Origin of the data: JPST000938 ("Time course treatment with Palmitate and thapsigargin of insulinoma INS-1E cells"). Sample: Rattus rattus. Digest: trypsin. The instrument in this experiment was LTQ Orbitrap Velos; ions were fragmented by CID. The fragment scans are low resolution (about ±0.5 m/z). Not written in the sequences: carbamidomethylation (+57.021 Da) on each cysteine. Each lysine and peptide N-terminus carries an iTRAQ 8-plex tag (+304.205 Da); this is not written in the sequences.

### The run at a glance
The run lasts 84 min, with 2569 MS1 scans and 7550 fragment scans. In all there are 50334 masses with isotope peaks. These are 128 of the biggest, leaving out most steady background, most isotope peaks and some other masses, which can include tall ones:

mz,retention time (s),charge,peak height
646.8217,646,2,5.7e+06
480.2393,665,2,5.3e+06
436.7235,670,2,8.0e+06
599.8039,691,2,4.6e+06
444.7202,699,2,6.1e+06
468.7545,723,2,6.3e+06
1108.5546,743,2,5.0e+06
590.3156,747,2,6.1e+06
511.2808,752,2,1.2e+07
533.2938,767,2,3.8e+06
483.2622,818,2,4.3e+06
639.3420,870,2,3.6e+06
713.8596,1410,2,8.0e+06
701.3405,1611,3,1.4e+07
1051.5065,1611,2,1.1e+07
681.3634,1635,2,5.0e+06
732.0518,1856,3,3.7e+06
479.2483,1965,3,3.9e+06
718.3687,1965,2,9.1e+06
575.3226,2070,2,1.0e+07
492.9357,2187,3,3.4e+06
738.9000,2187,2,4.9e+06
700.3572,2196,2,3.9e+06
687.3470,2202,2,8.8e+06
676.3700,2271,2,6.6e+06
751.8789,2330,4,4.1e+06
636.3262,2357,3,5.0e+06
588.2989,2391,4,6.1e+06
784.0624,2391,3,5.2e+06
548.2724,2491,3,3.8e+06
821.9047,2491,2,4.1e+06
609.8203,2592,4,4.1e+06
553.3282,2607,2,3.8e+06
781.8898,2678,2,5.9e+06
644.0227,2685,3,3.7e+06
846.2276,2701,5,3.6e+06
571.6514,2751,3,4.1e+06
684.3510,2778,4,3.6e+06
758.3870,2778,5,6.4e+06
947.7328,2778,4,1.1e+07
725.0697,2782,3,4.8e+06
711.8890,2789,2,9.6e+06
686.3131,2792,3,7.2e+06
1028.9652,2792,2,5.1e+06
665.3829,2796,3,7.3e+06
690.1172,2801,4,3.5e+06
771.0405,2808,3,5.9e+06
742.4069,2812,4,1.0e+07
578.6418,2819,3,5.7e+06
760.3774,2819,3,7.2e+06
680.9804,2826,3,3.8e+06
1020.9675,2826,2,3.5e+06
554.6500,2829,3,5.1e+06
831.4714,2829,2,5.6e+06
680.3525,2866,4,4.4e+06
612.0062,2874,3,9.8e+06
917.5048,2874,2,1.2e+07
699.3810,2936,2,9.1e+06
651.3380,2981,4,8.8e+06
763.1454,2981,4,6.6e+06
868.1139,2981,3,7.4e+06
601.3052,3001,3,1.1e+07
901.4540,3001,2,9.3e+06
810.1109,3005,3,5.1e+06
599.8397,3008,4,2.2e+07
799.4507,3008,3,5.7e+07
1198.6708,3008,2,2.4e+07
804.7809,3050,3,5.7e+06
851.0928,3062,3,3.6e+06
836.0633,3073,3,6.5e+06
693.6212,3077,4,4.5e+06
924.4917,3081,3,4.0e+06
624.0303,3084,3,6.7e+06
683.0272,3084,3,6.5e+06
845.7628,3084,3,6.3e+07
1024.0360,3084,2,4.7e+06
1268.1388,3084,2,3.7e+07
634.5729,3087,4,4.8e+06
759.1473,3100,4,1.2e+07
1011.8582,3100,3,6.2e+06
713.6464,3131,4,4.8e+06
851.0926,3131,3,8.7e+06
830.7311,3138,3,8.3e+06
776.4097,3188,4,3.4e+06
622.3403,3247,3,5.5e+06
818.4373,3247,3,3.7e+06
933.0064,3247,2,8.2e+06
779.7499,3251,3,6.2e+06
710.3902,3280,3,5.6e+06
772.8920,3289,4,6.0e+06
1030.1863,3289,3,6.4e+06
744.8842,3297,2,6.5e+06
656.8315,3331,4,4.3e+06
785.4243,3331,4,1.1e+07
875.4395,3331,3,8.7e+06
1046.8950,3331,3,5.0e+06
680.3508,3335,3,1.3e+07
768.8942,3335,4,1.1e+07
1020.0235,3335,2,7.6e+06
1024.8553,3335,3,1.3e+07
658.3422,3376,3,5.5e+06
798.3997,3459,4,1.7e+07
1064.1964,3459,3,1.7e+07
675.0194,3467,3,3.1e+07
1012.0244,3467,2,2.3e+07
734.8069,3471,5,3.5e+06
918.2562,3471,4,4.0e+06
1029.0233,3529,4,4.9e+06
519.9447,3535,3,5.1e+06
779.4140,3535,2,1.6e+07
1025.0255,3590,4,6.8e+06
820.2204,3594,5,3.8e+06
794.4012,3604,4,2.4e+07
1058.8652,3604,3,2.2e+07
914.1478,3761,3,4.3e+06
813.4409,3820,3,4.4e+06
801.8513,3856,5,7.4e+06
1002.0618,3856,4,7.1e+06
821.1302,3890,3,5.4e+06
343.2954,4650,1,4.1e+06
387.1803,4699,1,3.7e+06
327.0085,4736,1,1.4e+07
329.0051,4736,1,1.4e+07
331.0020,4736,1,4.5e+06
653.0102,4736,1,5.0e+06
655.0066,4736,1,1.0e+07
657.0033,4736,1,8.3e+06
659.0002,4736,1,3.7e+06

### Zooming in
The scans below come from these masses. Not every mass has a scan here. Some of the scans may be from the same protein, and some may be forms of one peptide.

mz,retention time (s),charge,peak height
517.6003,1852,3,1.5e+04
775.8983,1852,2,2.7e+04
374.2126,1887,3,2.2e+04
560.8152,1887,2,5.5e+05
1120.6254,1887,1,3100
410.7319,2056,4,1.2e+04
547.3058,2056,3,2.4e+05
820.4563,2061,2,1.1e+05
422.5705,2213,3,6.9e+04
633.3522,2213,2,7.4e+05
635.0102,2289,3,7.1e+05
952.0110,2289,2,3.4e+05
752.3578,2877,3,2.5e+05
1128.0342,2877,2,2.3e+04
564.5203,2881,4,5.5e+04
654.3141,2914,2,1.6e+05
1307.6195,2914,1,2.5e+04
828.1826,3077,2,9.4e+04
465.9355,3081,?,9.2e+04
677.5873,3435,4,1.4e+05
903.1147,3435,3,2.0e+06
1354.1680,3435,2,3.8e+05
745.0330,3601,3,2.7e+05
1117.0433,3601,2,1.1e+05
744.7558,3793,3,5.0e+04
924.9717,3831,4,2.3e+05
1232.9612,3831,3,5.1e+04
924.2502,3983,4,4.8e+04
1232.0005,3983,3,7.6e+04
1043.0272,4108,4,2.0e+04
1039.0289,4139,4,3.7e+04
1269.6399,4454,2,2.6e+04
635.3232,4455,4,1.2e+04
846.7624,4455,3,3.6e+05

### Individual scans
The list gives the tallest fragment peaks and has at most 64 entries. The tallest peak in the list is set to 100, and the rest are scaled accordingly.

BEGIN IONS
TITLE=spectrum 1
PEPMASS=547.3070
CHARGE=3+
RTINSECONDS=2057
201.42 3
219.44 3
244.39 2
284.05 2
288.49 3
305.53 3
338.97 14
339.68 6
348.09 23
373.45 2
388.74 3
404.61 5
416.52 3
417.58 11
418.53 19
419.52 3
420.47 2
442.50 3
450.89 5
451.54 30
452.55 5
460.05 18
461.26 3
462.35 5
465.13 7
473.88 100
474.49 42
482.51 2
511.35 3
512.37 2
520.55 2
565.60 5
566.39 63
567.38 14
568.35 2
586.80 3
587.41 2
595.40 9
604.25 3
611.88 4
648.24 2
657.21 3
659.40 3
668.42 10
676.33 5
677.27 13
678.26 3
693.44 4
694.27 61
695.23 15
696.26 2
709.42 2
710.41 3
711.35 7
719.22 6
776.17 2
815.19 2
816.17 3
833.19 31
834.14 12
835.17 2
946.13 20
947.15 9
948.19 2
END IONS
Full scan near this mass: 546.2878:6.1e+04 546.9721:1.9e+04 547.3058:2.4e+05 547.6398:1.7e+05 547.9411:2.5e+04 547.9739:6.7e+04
Annotation: 473.88 [b6²⁺], 566.39 [y2], 694.27 [y3], 833.19 [b5], 348.09 [y3²⁺], 695.23 [y3+i], 567.38 [y2+i], 677.27 [y3-NH3], 834.14 [b5+i], 417.58 [b5²⁺], 595.40 [b8²⁺], 719.22 [b4], 676.33 [y3-H2O], 611.88 [y8²⁺], 678.26 [y3-NH3+i], 604.25 [b3]
Suggested sequence: LEGDNIQDK
Match confidence: secure
Source protein: Staphylococcal nuclease domain-containing protein 1 (Snd1, Q66X93, Rattus norvegicus)

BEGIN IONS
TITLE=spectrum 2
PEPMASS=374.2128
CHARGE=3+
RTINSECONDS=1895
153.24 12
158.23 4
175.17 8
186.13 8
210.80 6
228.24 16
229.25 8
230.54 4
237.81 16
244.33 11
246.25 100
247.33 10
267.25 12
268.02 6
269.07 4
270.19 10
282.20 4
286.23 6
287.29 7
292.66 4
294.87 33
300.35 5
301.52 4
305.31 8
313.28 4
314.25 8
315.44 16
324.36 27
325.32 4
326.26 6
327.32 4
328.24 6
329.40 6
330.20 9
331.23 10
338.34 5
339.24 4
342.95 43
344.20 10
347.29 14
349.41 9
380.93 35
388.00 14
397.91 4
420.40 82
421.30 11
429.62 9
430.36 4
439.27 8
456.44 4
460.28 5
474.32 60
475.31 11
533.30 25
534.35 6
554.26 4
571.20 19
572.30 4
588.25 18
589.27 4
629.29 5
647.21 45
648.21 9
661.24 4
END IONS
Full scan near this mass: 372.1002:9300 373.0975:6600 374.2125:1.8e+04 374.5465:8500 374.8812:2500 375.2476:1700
Annotation: 246.25 [y2], 420.40 [b1], 474.32 [y4], 647.21 [b3], 380.93 [b4²⁺], 294.87 [y5²⁺], 533.30 [b2], 588.25 [y5], 228.24 [y2-H2O], 237.81 [y4²⁺], 421.30 [b1+i], 475.31 [y4+i], 344.20 [y3-NH3], 648.21 [b3+i], 175.17 [y1], 534.35 [b2+i], 589.27 [y5+i]
Suggested sequence: DLNIDAR
Match confidence: probable
Source protein: WD repeat-containing protein 81 (Wdr81, D4A929, Rattus norvegicus)

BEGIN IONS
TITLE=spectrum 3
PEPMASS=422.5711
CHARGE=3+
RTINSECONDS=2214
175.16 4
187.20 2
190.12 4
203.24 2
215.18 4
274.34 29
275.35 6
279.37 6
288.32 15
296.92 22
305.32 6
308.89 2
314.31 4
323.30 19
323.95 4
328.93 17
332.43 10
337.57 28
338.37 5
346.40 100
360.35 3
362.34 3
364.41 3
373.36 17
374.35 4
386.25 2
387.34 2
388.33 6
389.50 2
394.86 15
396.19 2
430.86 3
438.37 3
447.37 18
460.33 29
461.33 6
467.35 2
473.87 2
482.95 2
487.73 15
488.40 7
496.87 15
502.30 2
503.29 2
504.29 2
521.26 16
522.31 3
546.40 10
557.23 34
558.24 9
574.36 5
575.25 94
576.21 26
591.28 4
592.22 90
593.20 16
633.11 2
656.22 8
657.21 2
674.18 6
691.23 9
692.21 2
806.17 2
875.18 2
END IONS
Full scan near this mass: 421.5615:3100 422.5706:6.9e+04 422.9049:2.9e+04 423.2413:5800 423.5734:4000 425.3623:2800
Annotation: 346.40 [b4²⁺], 575.25 [y5], 592.22 [b3], 460.33 [y4], 274.34 [y2], 337.57 [y6²⁺ or b4-H2O²⁺], 576.21 [y5+i], 296.92 [b3²⁺], 447.37 [b6²⁺], 373.36 [y3 or y7²⁺], 593.20 [b3+i], 521.26 [b2], 288.32 [y5²⁺], 487.73 [b7-H2O²⁺], 496.87 [b7²⁺], 394.86 [b5-H2O²⁺], 546.40 [b8²⁺], 691.23 [b4], 461.33 [y4+i], 574.36 [b3-H2O], 175.16 [y1], 430.86 [y8²⁺], 522.31 [b2+i], 692.21 [b4+i]
Suggested sequence: TDAVDSVVR
Match confidence: secure
Source protein: Staphylococcal nuclease domain-containing protein 1 (Snd1, Q66X93, Rattus norvegicus)

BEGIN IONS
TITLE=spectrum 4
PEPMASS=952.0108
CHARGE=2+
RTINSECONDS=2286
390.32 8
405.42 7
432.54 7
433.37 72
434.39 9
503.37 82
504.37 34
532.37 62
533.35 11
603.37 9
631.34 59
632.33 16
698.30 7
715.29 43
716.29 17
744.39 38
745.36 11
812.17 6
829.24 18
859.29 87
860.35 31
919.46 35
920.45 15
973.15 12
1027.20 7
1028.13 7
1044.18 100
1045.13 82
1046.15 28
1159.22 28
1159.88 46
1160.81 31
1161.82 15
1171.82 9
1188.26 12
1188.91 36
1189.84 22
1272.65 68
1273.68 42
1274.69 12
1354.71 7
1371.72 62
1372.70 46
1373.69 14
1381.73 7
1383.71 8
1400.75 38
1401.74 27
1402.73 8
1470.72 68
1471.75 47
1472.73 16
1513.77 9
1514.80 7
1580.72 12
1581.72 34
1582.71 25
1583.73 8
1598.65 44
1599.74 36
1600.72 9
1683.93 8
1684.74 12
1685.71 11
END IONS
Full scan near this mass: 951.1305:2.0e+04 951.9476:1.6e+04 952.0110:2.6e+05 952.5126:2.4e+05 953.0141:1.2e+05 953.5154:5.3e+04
Annotation: 1044.18 [y9], 1045.13 [y9+i], 503.37 [y4], 433.37 [b1], 1470.72 [y13], 1272.65 [y11], 1371.72 [y12], 532.37 [b2], 631.34 [b3], 1471.75 [y13+i], 1372.70 [y12+i], 1159.88 [y10], 715.29 [y6], 1273.68 [y11+i], 1400.75 [b10], 744.39 [b4], 1188.91 [b8], 1160.81 [y10+i], 1401.74 [b10+i], 1189.84 [b8+i], 829.24 [y7], 716.29 [y6+i], 632.33 [b3+i], 745.36 [b4+i], 533.35 [b2+i], 603.37 [a3], 1513.77 [b11], 434.39 [b1+i], 1171.82 [b8-NH3], 390.32 [y3], 1383.71 [b10-NH3], 1514.80 [b11+i], 405.42 [a1], 698.30 [y6-NH3], 1354.71 [y12-NH3]
Suggested sequence: QVVIDNTNPDIQSR
Match confidence: secure
Source protein: Bifunctional polynucleotide phosphatase/kinase (Pnkp, Q6AXV0, Rattus norvegicus)

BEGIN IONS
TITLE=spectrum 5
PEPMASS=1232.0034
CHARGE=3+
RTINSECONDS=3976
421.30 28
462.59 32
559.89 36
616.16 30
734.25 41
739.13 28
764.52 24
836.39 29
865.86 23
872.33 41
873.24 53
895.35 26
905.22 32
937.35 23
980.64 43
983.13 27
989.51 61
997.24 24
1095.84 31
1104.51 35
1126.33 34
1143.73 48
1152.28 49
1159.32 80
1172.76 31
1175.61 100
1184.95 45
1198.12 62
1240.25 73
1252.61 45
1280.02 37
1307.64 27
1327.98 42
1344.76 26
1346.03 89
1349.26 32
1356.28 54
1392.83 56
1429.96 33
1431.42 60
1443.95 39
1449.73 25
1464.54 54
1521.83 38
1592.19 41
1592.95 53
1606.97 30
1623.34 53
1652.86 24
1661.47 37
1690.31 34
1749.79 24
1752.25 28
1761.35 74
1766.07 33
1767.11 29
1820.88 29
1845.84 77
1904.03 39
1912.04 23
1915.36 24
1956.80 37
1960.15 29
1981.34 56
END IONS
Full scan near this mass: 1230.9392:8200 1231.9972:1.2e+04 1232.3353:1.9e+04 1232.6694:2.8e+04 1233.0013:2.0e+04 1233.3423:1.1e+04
Annotation: 1175.61 [b18²⁺], 1152.28 [y21²⁺], 980.64 [b15²⁺], 734.25 [y6], 1443.95 [y13], 1126.33 [b17²⁺], 1606.97 [y14], 1960.15 [b15], 421.30 [y3], 1344.76 [y12]
Suggested sequence: M(ox)LPQPYLLDPSITLGQYVQPQGVTVVDFVR
Match confidence: probable
Source protein: Elongation factor Ts, mitochondrial (Tsfm, Q9QYU2, Rattus norvegicus)

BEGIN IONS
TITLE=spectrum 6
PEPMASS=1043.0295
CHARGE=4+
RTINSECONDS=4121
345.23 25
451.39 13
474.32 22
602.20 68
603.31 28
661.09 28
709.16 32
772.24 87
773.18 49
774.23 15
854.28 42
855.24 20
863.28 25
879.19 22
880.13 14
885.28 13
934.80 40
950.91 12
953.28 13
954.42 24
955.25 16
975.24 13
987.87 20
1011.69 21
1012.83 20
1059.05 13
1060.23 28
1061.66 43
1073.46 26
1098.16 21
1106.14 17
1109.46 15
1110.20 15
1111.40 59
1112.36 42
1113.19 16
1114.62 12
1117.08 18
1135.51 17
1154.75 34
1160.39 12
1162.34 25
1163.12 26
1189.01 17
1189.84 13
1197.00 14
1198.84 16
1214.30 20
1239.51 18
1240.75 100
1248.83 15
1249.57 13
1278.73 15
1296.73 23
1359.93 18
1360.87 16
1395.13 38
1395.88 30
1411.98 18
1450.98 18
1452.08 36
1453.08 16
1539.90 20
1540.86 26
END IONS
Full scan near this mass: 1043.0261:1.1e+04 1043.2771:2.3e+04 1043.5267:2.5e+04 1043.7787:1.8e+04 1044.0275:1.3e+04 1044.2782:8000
Annotation: 602.20 [b3], 1111.40 [b15²⁺], 1395.13 [b20²⁺], 603.31 [b3+i], 1073.46 [y18²⁺], 1162.34 [b16²⁺], 863.28 [y7], 1411.98 [y21²⁺], 1248.83 [b9]
Suggested sequence: LALEETGTEVKEDVVTACYALM(diox)ELGIQECTR
Match confidence: outside chance
Source protein: Neurochondrin (Ncdn, O35095, Rattus norvegicus), if the peptide is right

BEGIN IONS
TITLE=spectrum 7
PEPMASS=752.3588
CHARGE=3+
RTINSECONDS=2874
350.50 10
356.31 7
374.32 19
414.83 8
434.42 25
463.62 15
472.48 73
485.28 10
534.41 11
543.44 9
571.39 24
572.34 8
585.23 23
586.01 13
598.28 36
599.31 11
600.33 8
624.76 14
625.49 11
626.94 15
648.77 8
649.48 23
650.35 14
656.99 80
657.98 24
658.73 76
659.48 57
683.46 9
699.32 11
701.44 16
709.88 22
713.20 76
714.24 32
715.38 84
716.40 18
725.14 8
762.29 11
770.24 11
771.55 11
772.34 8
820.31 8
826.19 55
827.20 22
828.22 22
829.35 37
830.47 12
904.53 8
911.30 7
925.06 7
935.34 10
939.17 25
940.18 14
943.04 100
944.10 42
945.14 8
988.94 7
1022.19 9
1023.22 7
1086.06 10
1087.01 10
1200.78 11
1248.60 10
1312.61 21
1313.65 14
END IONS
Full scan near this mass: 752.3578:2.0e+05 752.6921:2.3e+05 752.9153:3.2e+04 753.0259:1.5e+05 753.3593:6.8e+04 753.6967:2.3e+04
Annotation: 715.38 [b9²⁺], 656.99 [y10²⁺], 713.20 [y5], 658.73 [b8²⁺], 472.48 [b5²⁺], 826.19 [y6], 829.35 [b11²⁺], 598.28 [y4], 571.39 [b2], 585.23 [b7²⁺], 828.22 [b4], 827.20 [y6+i], 1312.61 [y10], 1313.65 [y10+i], 699.32 [b3], 599.31 [y4+i], 485.28 [y3], 820.31 [b11-H2O²⁺], 414.83 [b4²⁺], 572.34 [b2+i], 911.30 [y14²⁺]
Suggested sequence: EHQEDPEM(ox)LIDLM(ox)YR
Match confidence: secure
Source protein: Dedicator of cytokinesis 7 (Dock7, A0A8I6ACL2, Rattus norvegicus)

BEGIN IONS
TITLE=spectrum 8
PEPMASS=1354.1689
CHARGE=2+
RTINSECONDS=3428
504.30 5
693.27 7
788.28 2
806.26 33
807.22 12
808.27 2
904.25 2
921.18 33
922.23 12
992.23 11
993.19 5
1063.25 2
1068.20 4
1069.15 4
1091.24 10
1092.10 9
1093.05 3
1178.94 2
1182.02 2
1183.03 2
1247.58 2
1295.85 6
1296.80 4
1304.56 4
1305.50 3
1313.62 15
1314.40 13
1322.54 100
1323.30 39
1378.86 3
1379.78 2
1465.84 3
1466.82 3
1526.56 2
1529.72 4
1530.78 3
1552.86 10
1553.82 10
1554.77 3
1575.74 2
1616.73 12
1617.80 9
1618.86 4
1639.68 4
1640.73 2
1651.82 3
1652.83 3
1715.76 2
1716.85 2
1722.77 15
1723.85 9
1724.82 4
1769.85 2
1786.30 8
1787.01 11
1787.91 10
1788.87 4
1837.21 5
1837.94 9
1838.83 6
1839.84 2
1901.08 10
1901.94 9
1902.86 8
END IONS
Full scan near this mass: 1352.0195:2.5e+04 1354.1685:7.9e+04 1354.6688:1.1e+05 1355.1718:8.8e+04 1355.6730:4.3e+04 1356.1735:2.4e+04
Annotation: 921.18 [y8 or b6], 806.26 [y7 or b5], 1616.73 [y14], 992.23 [b7], 1787.01 [y16 or b14], 1091.24 [b8], 1617.80 [y14+i], 1092.10 [b8+i], 693.27 [y6], 993.19 [b7+i], 504.30 [b2], 1068.20 [y9], 1529.72 [y13], 1639.68 [b13], 1530.78 [y13+i], 1715.76 [y15], 1716.85 [y15+i], 1640.73 [b13+i], 1526.56 [b12], 1247.58 [b10-H2O]
Suggested sequence: AQSSQDAVSSM(ox)NLFDLGGQYLR
Match confidence: secure
Source protein: Poly(U)-binding-splicing factor PUF60 (Puf60, Q9WV25, Rattus norvegicus)

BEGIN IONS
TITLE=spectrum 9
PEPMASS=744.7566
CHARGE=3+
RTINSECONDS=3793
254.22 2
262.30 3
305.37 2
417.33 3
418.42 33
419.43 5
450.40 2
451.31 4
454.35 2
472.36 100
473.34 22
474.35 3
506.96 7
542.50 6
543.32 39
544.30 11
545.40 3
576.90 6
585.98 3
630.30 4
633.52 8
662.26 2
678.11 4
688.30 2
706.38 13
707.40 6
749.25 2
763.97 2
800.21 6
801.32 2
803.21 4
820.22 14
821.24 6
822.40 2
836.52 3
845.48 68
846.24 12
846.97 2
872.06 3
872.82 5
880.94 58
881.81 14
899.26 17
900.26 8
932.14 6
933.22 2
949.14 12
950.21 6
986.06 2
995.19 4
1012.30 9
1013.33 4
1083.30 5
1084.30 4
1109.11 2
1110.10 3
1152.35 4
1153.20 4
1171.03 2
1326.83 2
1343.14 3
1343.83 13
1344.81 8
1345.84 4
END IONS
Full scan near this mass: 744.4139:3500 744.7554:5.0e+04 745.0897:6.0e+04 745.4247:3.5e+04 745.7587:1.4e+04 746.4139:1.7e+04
Annotation: 472.36 [y4], 845.48 [b13²⁺], 880.94 [b14²⁺], 543.32 [y5], 418.42 [b1], 473.34 [y4+i], 820.22 [y7], 706.38 [y6], 949.14 [y8], 544.30 [y5+i], 1012.30 [b7], 633.52 [b10-H2O²⁺], 707.40 [y6+i], 821.24 [y7+i], 800.21 [b5], 950.21 [y8+i], 1083.30 [b8], 419.43 [b1+i], 1013.33 [b7+i], 630.30 [b3], 1084.30 [b8+i], 803.21 [y7-NH3], 801.32 [b5+i]
Suggested sequence: LPN(deam)GLVIASLENYAPLSR
Match confidence: probable
Source protein: Cytochrome b-c1 complex subunit 2, mitochondrial (Uqcrc2, P32551, Rattus norvegicus)

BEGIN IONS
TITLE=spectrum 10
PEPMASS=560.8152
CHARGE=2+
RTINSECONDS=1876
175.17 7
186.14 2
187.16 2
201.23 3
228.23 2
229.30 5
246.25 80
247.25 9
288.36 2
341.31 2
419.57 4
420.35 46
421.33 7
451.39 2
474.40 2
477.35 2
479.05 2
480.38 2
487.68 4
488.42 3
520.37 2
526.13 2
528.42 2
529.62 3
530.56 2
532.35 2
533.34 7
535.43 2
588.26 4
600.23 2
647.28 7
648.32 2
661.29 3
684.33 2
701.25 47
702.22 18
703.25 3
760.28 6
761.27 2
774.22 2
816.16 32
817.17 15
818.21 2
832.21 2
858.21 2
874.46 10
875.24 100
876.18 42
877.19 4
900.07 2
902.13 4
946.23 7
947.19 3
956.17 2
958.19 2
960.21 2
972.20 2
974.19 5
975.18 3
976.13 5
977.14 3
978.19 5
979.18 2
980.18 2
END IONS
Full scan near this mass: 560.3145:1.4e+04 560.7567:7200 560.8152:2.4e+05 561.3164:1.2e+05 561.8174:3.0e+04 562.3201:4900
The same neutral mass as scan 2, in a different charge state and at about the same time. Shared peaks include that scan's b1, b2, b3, y1, y2 and y5.
Annotation: 875.24 [b5], 246.25 [y2], 701.25 [y6], 420.35 [b1], 876.18 [b5+i], 702.22 [y6+i], 175.17 [y1], 647.28 [b3], 421.33 [b1+i], 533.34 [b2], 760.28 [b4], 588.26 [y5], 761.27 [b4+i], 648.32 [b3+i]
Suggested sequence: DLNIDAR
Match confidence: secure
Source protein: WD repeat-containing protein 81 (Wdr81, D4A929, Rattus norvegicus)

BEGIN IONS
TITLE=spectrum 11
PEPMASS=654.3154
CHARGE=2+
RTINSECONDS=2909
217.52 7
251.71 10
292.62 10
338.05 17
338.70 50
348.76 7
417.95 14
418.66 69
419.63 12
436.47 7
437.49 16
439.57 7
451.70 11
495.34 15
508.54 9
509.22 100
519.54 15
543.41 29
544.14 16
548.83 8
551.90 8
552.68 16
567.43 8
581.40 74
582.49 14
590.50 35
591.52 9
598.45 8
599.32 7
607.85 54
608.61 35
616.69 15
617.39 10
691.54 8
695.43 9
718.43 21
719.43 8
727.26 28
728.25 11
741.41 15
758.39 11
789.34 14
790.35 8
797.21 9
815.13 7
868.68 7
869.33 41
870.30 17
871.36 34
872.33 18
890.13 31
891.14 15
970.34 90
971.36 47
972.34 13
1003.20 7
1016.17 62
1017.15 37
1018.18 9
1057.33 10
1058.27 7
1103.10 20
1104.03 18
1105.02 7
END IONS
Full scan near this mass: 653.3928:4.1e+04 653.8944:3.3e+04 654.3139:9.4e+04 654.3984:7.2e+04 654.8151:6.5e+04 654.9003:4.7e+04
Annotation: 581.40 [b2], 869.33 [b4], 890.13 [y7], 727.26 [y6], 870.30 [b4+i], 741.41 [b3], 891.14 [y7+i], 582.49 [b2+i], 728.25 [y6+i], 567.43 [y5]
Suggested sequence: LYCQFSEG
Match confidence: secure
Source protein: Bifunctional polynucleotide phosphatase/kinase (Pnkp, Q6AXV0, Rattus norvegicus)

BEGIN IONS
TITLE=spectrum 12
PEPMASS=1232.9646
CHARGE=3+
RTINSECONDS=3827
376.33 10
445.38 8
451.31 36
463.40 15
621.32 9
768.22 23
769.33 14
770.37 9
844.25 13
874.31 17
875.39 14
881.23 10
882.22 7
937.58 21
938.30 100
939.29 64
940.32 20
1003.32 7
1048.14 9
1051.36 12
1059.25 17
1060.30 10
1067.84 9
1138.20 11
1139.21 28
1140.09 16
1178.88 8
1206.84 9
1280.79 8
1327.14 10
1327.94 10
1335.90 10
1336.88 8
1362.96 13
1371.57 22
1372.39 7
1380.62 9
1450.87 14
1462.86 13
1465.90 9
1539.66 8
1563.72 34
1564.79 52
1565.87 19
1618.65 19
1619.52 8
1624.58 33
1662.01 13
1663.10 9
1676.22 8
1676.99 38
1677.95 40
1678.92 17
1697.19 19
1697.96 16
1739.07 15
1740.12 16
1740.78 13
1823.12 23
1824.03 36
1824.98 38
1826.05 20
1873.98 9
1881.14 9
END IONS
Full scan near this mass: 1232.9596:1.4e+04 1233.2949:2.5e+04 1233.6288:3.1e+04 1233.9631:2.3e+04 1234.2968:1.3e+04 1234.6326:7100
Annotation: 938.30 [y6], 939.29 [y6+i], 1677.95 [b13+i], 1824.98 [b14+i], 1676.99 [b13], 451.31 [y1], 1824.03 [b14], 1563.72 [b12], 768.22 [y4], 937.58 [y15²⁺], 463.40 [b2], 1450.87 [b11], 769.33 [y4+i], 844.25 [b6], 1051.36 [y7], 376.33 [b1], 881.23 [y5], 1873.98 [y15], 1380.62 [b23²⁺], 621.32 [y3], 1067.84 [y17²⁺]
Suggested sequence: ASPGNLSQFEDILFGNNDM(ox)STSIGIM(ox)GIK
Match confidence: secure
Source protein: DNA mismatch repair protein (Msh2, F7FQ51, Rattus norvegicus)

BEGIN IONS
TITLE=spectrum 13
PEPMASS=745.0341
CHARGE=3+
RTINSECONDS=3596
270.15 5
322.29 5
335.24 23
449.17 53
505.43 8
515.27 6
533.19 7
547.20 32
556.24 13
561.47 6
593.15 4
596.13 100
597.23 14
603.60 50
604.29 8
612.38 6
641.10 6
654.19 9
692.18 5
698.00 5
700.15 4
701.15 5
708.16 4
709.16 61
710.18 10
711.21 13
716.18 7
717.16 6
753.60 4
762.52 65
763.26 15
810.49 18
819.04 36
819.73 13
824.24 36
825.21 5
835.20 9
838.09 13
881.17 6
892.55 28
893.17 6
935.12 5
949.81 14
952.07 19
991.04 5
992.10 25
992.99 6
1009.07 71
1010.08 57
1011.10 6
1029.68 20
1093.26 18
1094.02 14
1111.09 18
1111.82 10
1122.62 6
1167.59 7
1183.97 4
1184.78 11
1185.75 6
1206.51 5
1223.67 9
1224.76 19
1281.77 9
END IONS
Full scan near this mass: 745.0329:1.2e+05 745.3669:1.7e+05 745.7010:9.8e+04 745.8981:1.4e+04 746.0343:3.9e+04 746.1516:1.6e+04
Annotation: 596.13 [y4], 1009.07 [y8], 762.52 [b12²⁺], 709.16 [y5], 1010.08 [y8+i], 449.17 [y3 or b2], 819.04 [b13²⁺], 824.24 [b5], 547.20 [b8-H2O²⁺], 892.55 [y15²⁺ or b14²⁺], 335.24 [y2], 1029.68 [b16²⁺], 952.07 [y7], 810.49 [b13-H2O²⁺], 949.81 [b15²⁺], 597.23 [y4+i], 711.21 [b4], 556.24 [b8²⁺], 838.09 [y6], 710.18 [y5+i], 1223.67 [y10], 835.20 [y14²⁺], 505.43 [y8²⁺], 641.10 [b10²⁺], 612.38 [y10²⁺], 881.17 [b6], 561.47 [y9²⁺], 692.18 [y5-NH3], 825.21 [b5+i]
Suggested sequence: SGDFLGETIGNELFNCR
Match confidence: secure
Source protein: Ubiquitin carboxyl-terminal hydrolase 34 (Usp34, A0A8I5ZVK3, Rattus norvegicus)

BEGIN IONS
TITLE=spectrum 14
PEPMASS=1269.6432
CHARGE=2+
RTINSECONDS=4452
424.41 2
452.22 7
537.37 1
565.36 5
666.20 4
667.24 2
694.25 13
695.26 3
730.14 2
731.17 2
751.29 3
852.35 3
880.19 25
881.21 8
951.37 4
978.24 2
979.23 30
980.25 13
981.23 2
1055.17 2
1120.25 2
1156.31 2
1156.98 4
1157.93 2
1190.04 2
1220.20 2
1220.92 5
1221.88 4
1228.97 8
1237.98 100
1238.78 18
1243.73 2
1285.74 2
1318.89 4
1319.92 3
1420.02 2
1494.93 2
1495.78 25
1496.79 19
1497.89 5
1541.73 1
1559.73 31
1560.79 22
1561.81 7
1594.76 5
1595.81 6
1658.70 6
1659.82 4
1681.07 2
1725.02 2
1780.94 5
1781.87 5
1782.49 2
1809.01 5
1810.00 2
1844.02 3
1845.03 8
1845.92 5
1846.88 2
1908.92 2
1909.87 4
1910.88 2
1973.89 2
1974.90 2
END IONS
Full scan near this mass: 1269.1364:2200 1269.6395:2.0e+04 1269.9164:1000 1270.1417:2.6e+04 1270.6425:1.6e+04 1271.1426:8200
Annotation: 1559.73 [y13], 880.19 [b5], 1560.79 [y13+i], 694.25 [b3], 881.21 [b5+i], 1845.03 [y16], 452.22 [b1], 1658.70 [y14], 1780.94 [a13], 1809.01 [b13], 565.36 [b2], 1845.92 [y16+i], 1659.82 [y14+i], 1318.89 [b9], 951.37 [a6], 695.26 [b3+i], 751.29 [b4], 852.35 [a5], 1319.92 [b9+i], 730.14 [y6], 1810.00 [b13+i], 537.37 [a2]
Suggested sequence: FLEGEVPLETFLESFSSM(ox)R
Match confidence: secure
Source protein: Vacuolar protein sorting 37C (Yeast) (Predicted) (Vps37c, M0R461, Rattus norvegicus)

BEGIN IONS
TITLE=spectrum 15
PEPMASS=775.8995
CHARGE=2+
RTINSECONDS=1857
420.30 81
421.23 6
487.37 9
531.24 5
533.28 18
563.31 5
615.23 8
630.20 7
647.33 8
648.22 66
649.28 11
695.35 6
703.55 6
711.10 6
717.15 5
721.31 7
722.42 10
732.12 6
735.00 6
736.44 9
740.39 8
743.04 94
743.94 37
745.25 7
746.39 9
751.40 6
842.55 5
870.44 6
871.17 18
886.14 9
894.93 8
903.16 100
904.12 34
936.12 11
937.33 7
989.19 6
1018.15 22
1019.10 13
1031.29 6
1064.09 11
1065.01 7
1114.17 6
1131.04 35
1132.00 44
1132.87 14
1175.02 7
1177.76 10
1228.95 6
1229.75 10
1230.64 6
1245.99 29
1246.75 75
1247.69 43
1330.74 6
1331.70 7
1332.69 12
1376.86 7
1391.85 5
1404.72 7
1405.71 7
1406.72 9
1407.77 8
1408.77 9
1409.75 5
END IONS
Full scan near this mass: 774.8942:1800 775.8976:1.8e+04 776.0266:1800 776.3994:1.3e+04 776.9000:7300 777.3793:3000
Annotation: 903.16 [y7], 743.04 [y6], 420.30 [b1], 648.22 [b3], 743.94 [y6+i], 904.12 [y7+i], 1018.15 [y8], 533.28 [b2], 1019.10 [y8+i], 936.12 [b5], 1064.09 [b6], 649.28 [b3+i], 886.14 [y7-NH3], 487.37 [y4], 615.23 [y5], 630.20 [b3-H2O], 1065.01 [b6+i], 421.23 [b1+i]
Suggested sequence: DLDCQQLQAR
Match confidence: secure
Source protein: Early endosome antigen 1 (Eea1, A0A8I6AIN6, Rattus norvegicus)

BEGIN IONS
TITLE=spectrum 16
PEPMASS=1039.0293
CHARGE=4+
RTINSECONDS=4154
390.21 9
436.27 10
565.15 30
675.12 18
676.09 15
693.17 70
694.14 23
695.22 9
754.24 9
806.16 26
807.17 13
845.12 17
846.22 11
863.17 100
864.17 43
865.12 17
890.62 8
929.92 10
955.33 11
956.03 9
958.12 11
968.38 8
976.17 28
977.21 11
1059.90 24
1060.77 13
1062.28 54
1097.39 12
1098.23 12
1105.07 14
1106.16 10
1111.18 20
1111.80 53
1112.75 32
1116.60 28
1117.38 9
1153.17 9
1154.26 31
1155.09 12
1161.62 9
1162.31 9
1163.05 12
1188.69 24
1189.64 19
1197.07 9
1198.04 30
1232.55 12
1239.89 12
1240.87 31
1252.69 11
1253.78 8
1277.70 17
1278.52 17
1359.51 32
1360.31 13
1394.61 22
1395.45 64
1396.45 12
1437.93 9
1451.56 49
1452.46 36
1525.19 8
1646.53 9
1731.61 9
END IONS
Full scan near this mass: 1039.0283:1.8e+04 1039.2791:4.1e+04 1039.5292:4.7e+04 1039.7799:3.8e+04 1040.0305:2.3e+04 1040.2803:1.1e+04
Annotation: 863.17 [y7], 693.17 [y5], 1062.28 [b14²⁺], 1111.80 [b15²⁺], 1451.56 [b21²⁺], 864.17 [y7+i], 1359.51 [b19²⁺], 1198.04 [b17²⁺], 565.15 [y4], 976.17 [y8], 806.16 [y6], 1188.69 [b17-H2O²⁺], 694.14 [y5+i], 1394.61 [b20²⁺ or y21-H2O²⁺], 675.12 [y5-H2O], 1277.70 [b18²⁺], 845.12 [y7-H2O], 807.17 [y6+i], 977.21 [y8+i], 846.22 [y7-H2O+i], 1162.31 [b16²⁺], 390.21 [a1], 1153.17 [b16-H2O²⁺], 1525.19 [b22²⁺], 890.62 [b11²⁺]
Suggested sequence: LALEETGTEVKEDVVTACYALM(ox)ELGIQECTR
Match confidence: secure
Source protein: Neurochondrin (Ncdn, O35095, Rattus norvegicus)

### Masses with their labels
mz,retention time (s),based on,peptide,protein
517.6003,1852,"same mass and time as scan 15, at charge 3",DLDCQQLQAR,Eea1
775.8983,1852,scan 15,DLDCQQLQAR,Eea1
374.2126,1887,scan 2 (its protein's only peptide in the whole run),DLNIDAR,Wdr81 (rests on one peptide)
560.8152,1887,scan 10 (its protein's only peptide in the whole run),DLNIDAR,Wdr81 (rests on one peptide)
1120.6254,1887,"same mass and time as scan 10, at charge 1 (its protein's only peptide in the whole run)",DLNIDAR,Wdr81 (rests on one peptide)
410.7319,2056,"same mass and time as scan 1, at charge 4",LEGDNIQDK,Snd1
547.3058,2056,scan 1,LEGDNIQDK,Snd1
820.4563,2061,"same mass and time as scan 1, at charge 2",LEGDNIQDK,Snd1
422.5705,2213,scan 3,TDAVDSVVR,Snd1
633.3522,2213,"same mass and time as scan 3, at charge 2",TDAVDSVVR,Snd1
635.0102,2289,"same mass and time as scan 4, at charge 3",QVVIDNTNPDIQSR,Pnkp
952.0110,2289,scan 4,QVVIDNTNPDIQSR,Pnkp
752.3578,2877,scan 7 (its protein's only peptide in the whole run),EHQEDPEM(ox)LIDLM(ox)YR,Dock7 (rests on one peptide)
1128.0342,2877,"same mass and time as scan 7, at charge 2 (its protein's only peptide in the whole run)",EHQEDPEM(ox)LIDLM(ox)YR,Dock7 (rests on one peptide)
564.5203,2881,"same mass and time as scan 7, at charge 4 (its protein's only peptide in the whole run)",EHQEDPEM(ox)LIDLM(ox)YR,Dock7 (rests on one peptide)
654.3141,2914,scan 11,LYCQFSEG,Pnkp
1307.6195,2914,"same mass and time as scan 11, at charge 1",LYCQFSEG,Pnkp
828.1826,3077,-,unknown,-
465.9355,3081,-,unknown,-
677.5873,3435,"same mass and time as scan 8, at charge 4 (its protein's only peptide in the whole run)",AQSSQDAVSSM(ox)NLFDLGGQYLR,Puf60 (rests on one peptide)
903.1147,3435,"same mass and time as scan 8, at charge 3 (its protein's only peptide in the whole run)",AQSSQDAVSSM(ox)NLFDLGGQYLR,Puf60 (rests on one peptide)
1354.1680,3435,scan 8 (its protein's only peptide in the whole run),AQSSQDAVSSM(ox)NLFDLGGQYLR,Puf60 (rests on one peptide)
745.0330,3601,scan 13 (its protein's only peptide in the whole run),SGDFLGETIGNELFNCR,Usp34 (rests on one peptide)
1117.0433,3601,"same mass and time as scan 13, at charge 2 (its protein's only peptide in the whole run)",SGDFLGETIGNELFNCR,Usp34 (rests on one peptide)
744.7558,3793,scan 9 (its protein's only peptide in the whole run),LPN(deam)GLVIASLENYAPLSR,Uqcrc2 (rests on one peptide)
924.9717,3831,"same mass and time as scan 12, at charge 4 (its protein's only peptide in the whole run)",ASPGNLSQFEDILFGNNDM(ox)STSIGIM(ox)GIK,Msh2 (rests on one peptide)
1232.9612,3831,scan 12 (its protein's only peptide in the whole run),ASPGNLSQFEDILFGNNDM(ox)STSIGIM(ox)GIK,Msh2 (rests on one peptide)
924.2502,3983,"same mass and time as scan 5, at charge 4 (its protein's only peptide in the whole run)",M(ox)LPQPYLLDPSITLGQYVQPQGVTVVDFVR,Tsfm (rests on one peptide)
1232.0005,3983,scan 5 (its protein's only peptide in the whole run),M(ox)LPQPYLLDPSITLGQYVQPQGVTVVDFVR,Tsfm (rests on one peptide)
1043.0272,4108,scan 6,LALEETGTEVKEDVVTACYALM(diox)ELGIQECTR (only a guess),"Ncdn, if the peptide is right"
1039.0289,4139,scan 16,LALEETGTEVKEDVVTACYALM(ox)ELGIQECTR,Ncdn
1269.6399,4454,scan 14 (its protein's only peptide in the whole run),FLEGEVPLETFLESFSSM(ox)R,Vps37c (rests on one peptide)
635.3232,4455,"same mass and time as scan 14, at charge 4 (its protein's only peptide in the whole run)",FLEGEVPLETFLESFSSM(ox)R,Vps37c (rests on one peptide)
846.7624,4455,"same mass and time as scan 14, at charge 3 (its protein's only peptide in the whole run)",FLEGEVPLETFLESFSSM(ox)R,Vps37c (rests on one peptide)

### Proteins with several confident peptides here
- Scans 1 and 3: 2 peptides of Staphylococcal nuclease domain-containing protein 1 (Snd1, Q66X93, Rattus norvegicus). These scans cover residues 377-385 and 810-818 of its 909 residues.
- Scans 4 and 11: 2 peptides of Bifunctional polynucleotide phosphatase/kinase (Pnkp, Q6AXV0, Rattus norvegicus). These scans cover residues 417-430 and 515-522 of its 522 residues.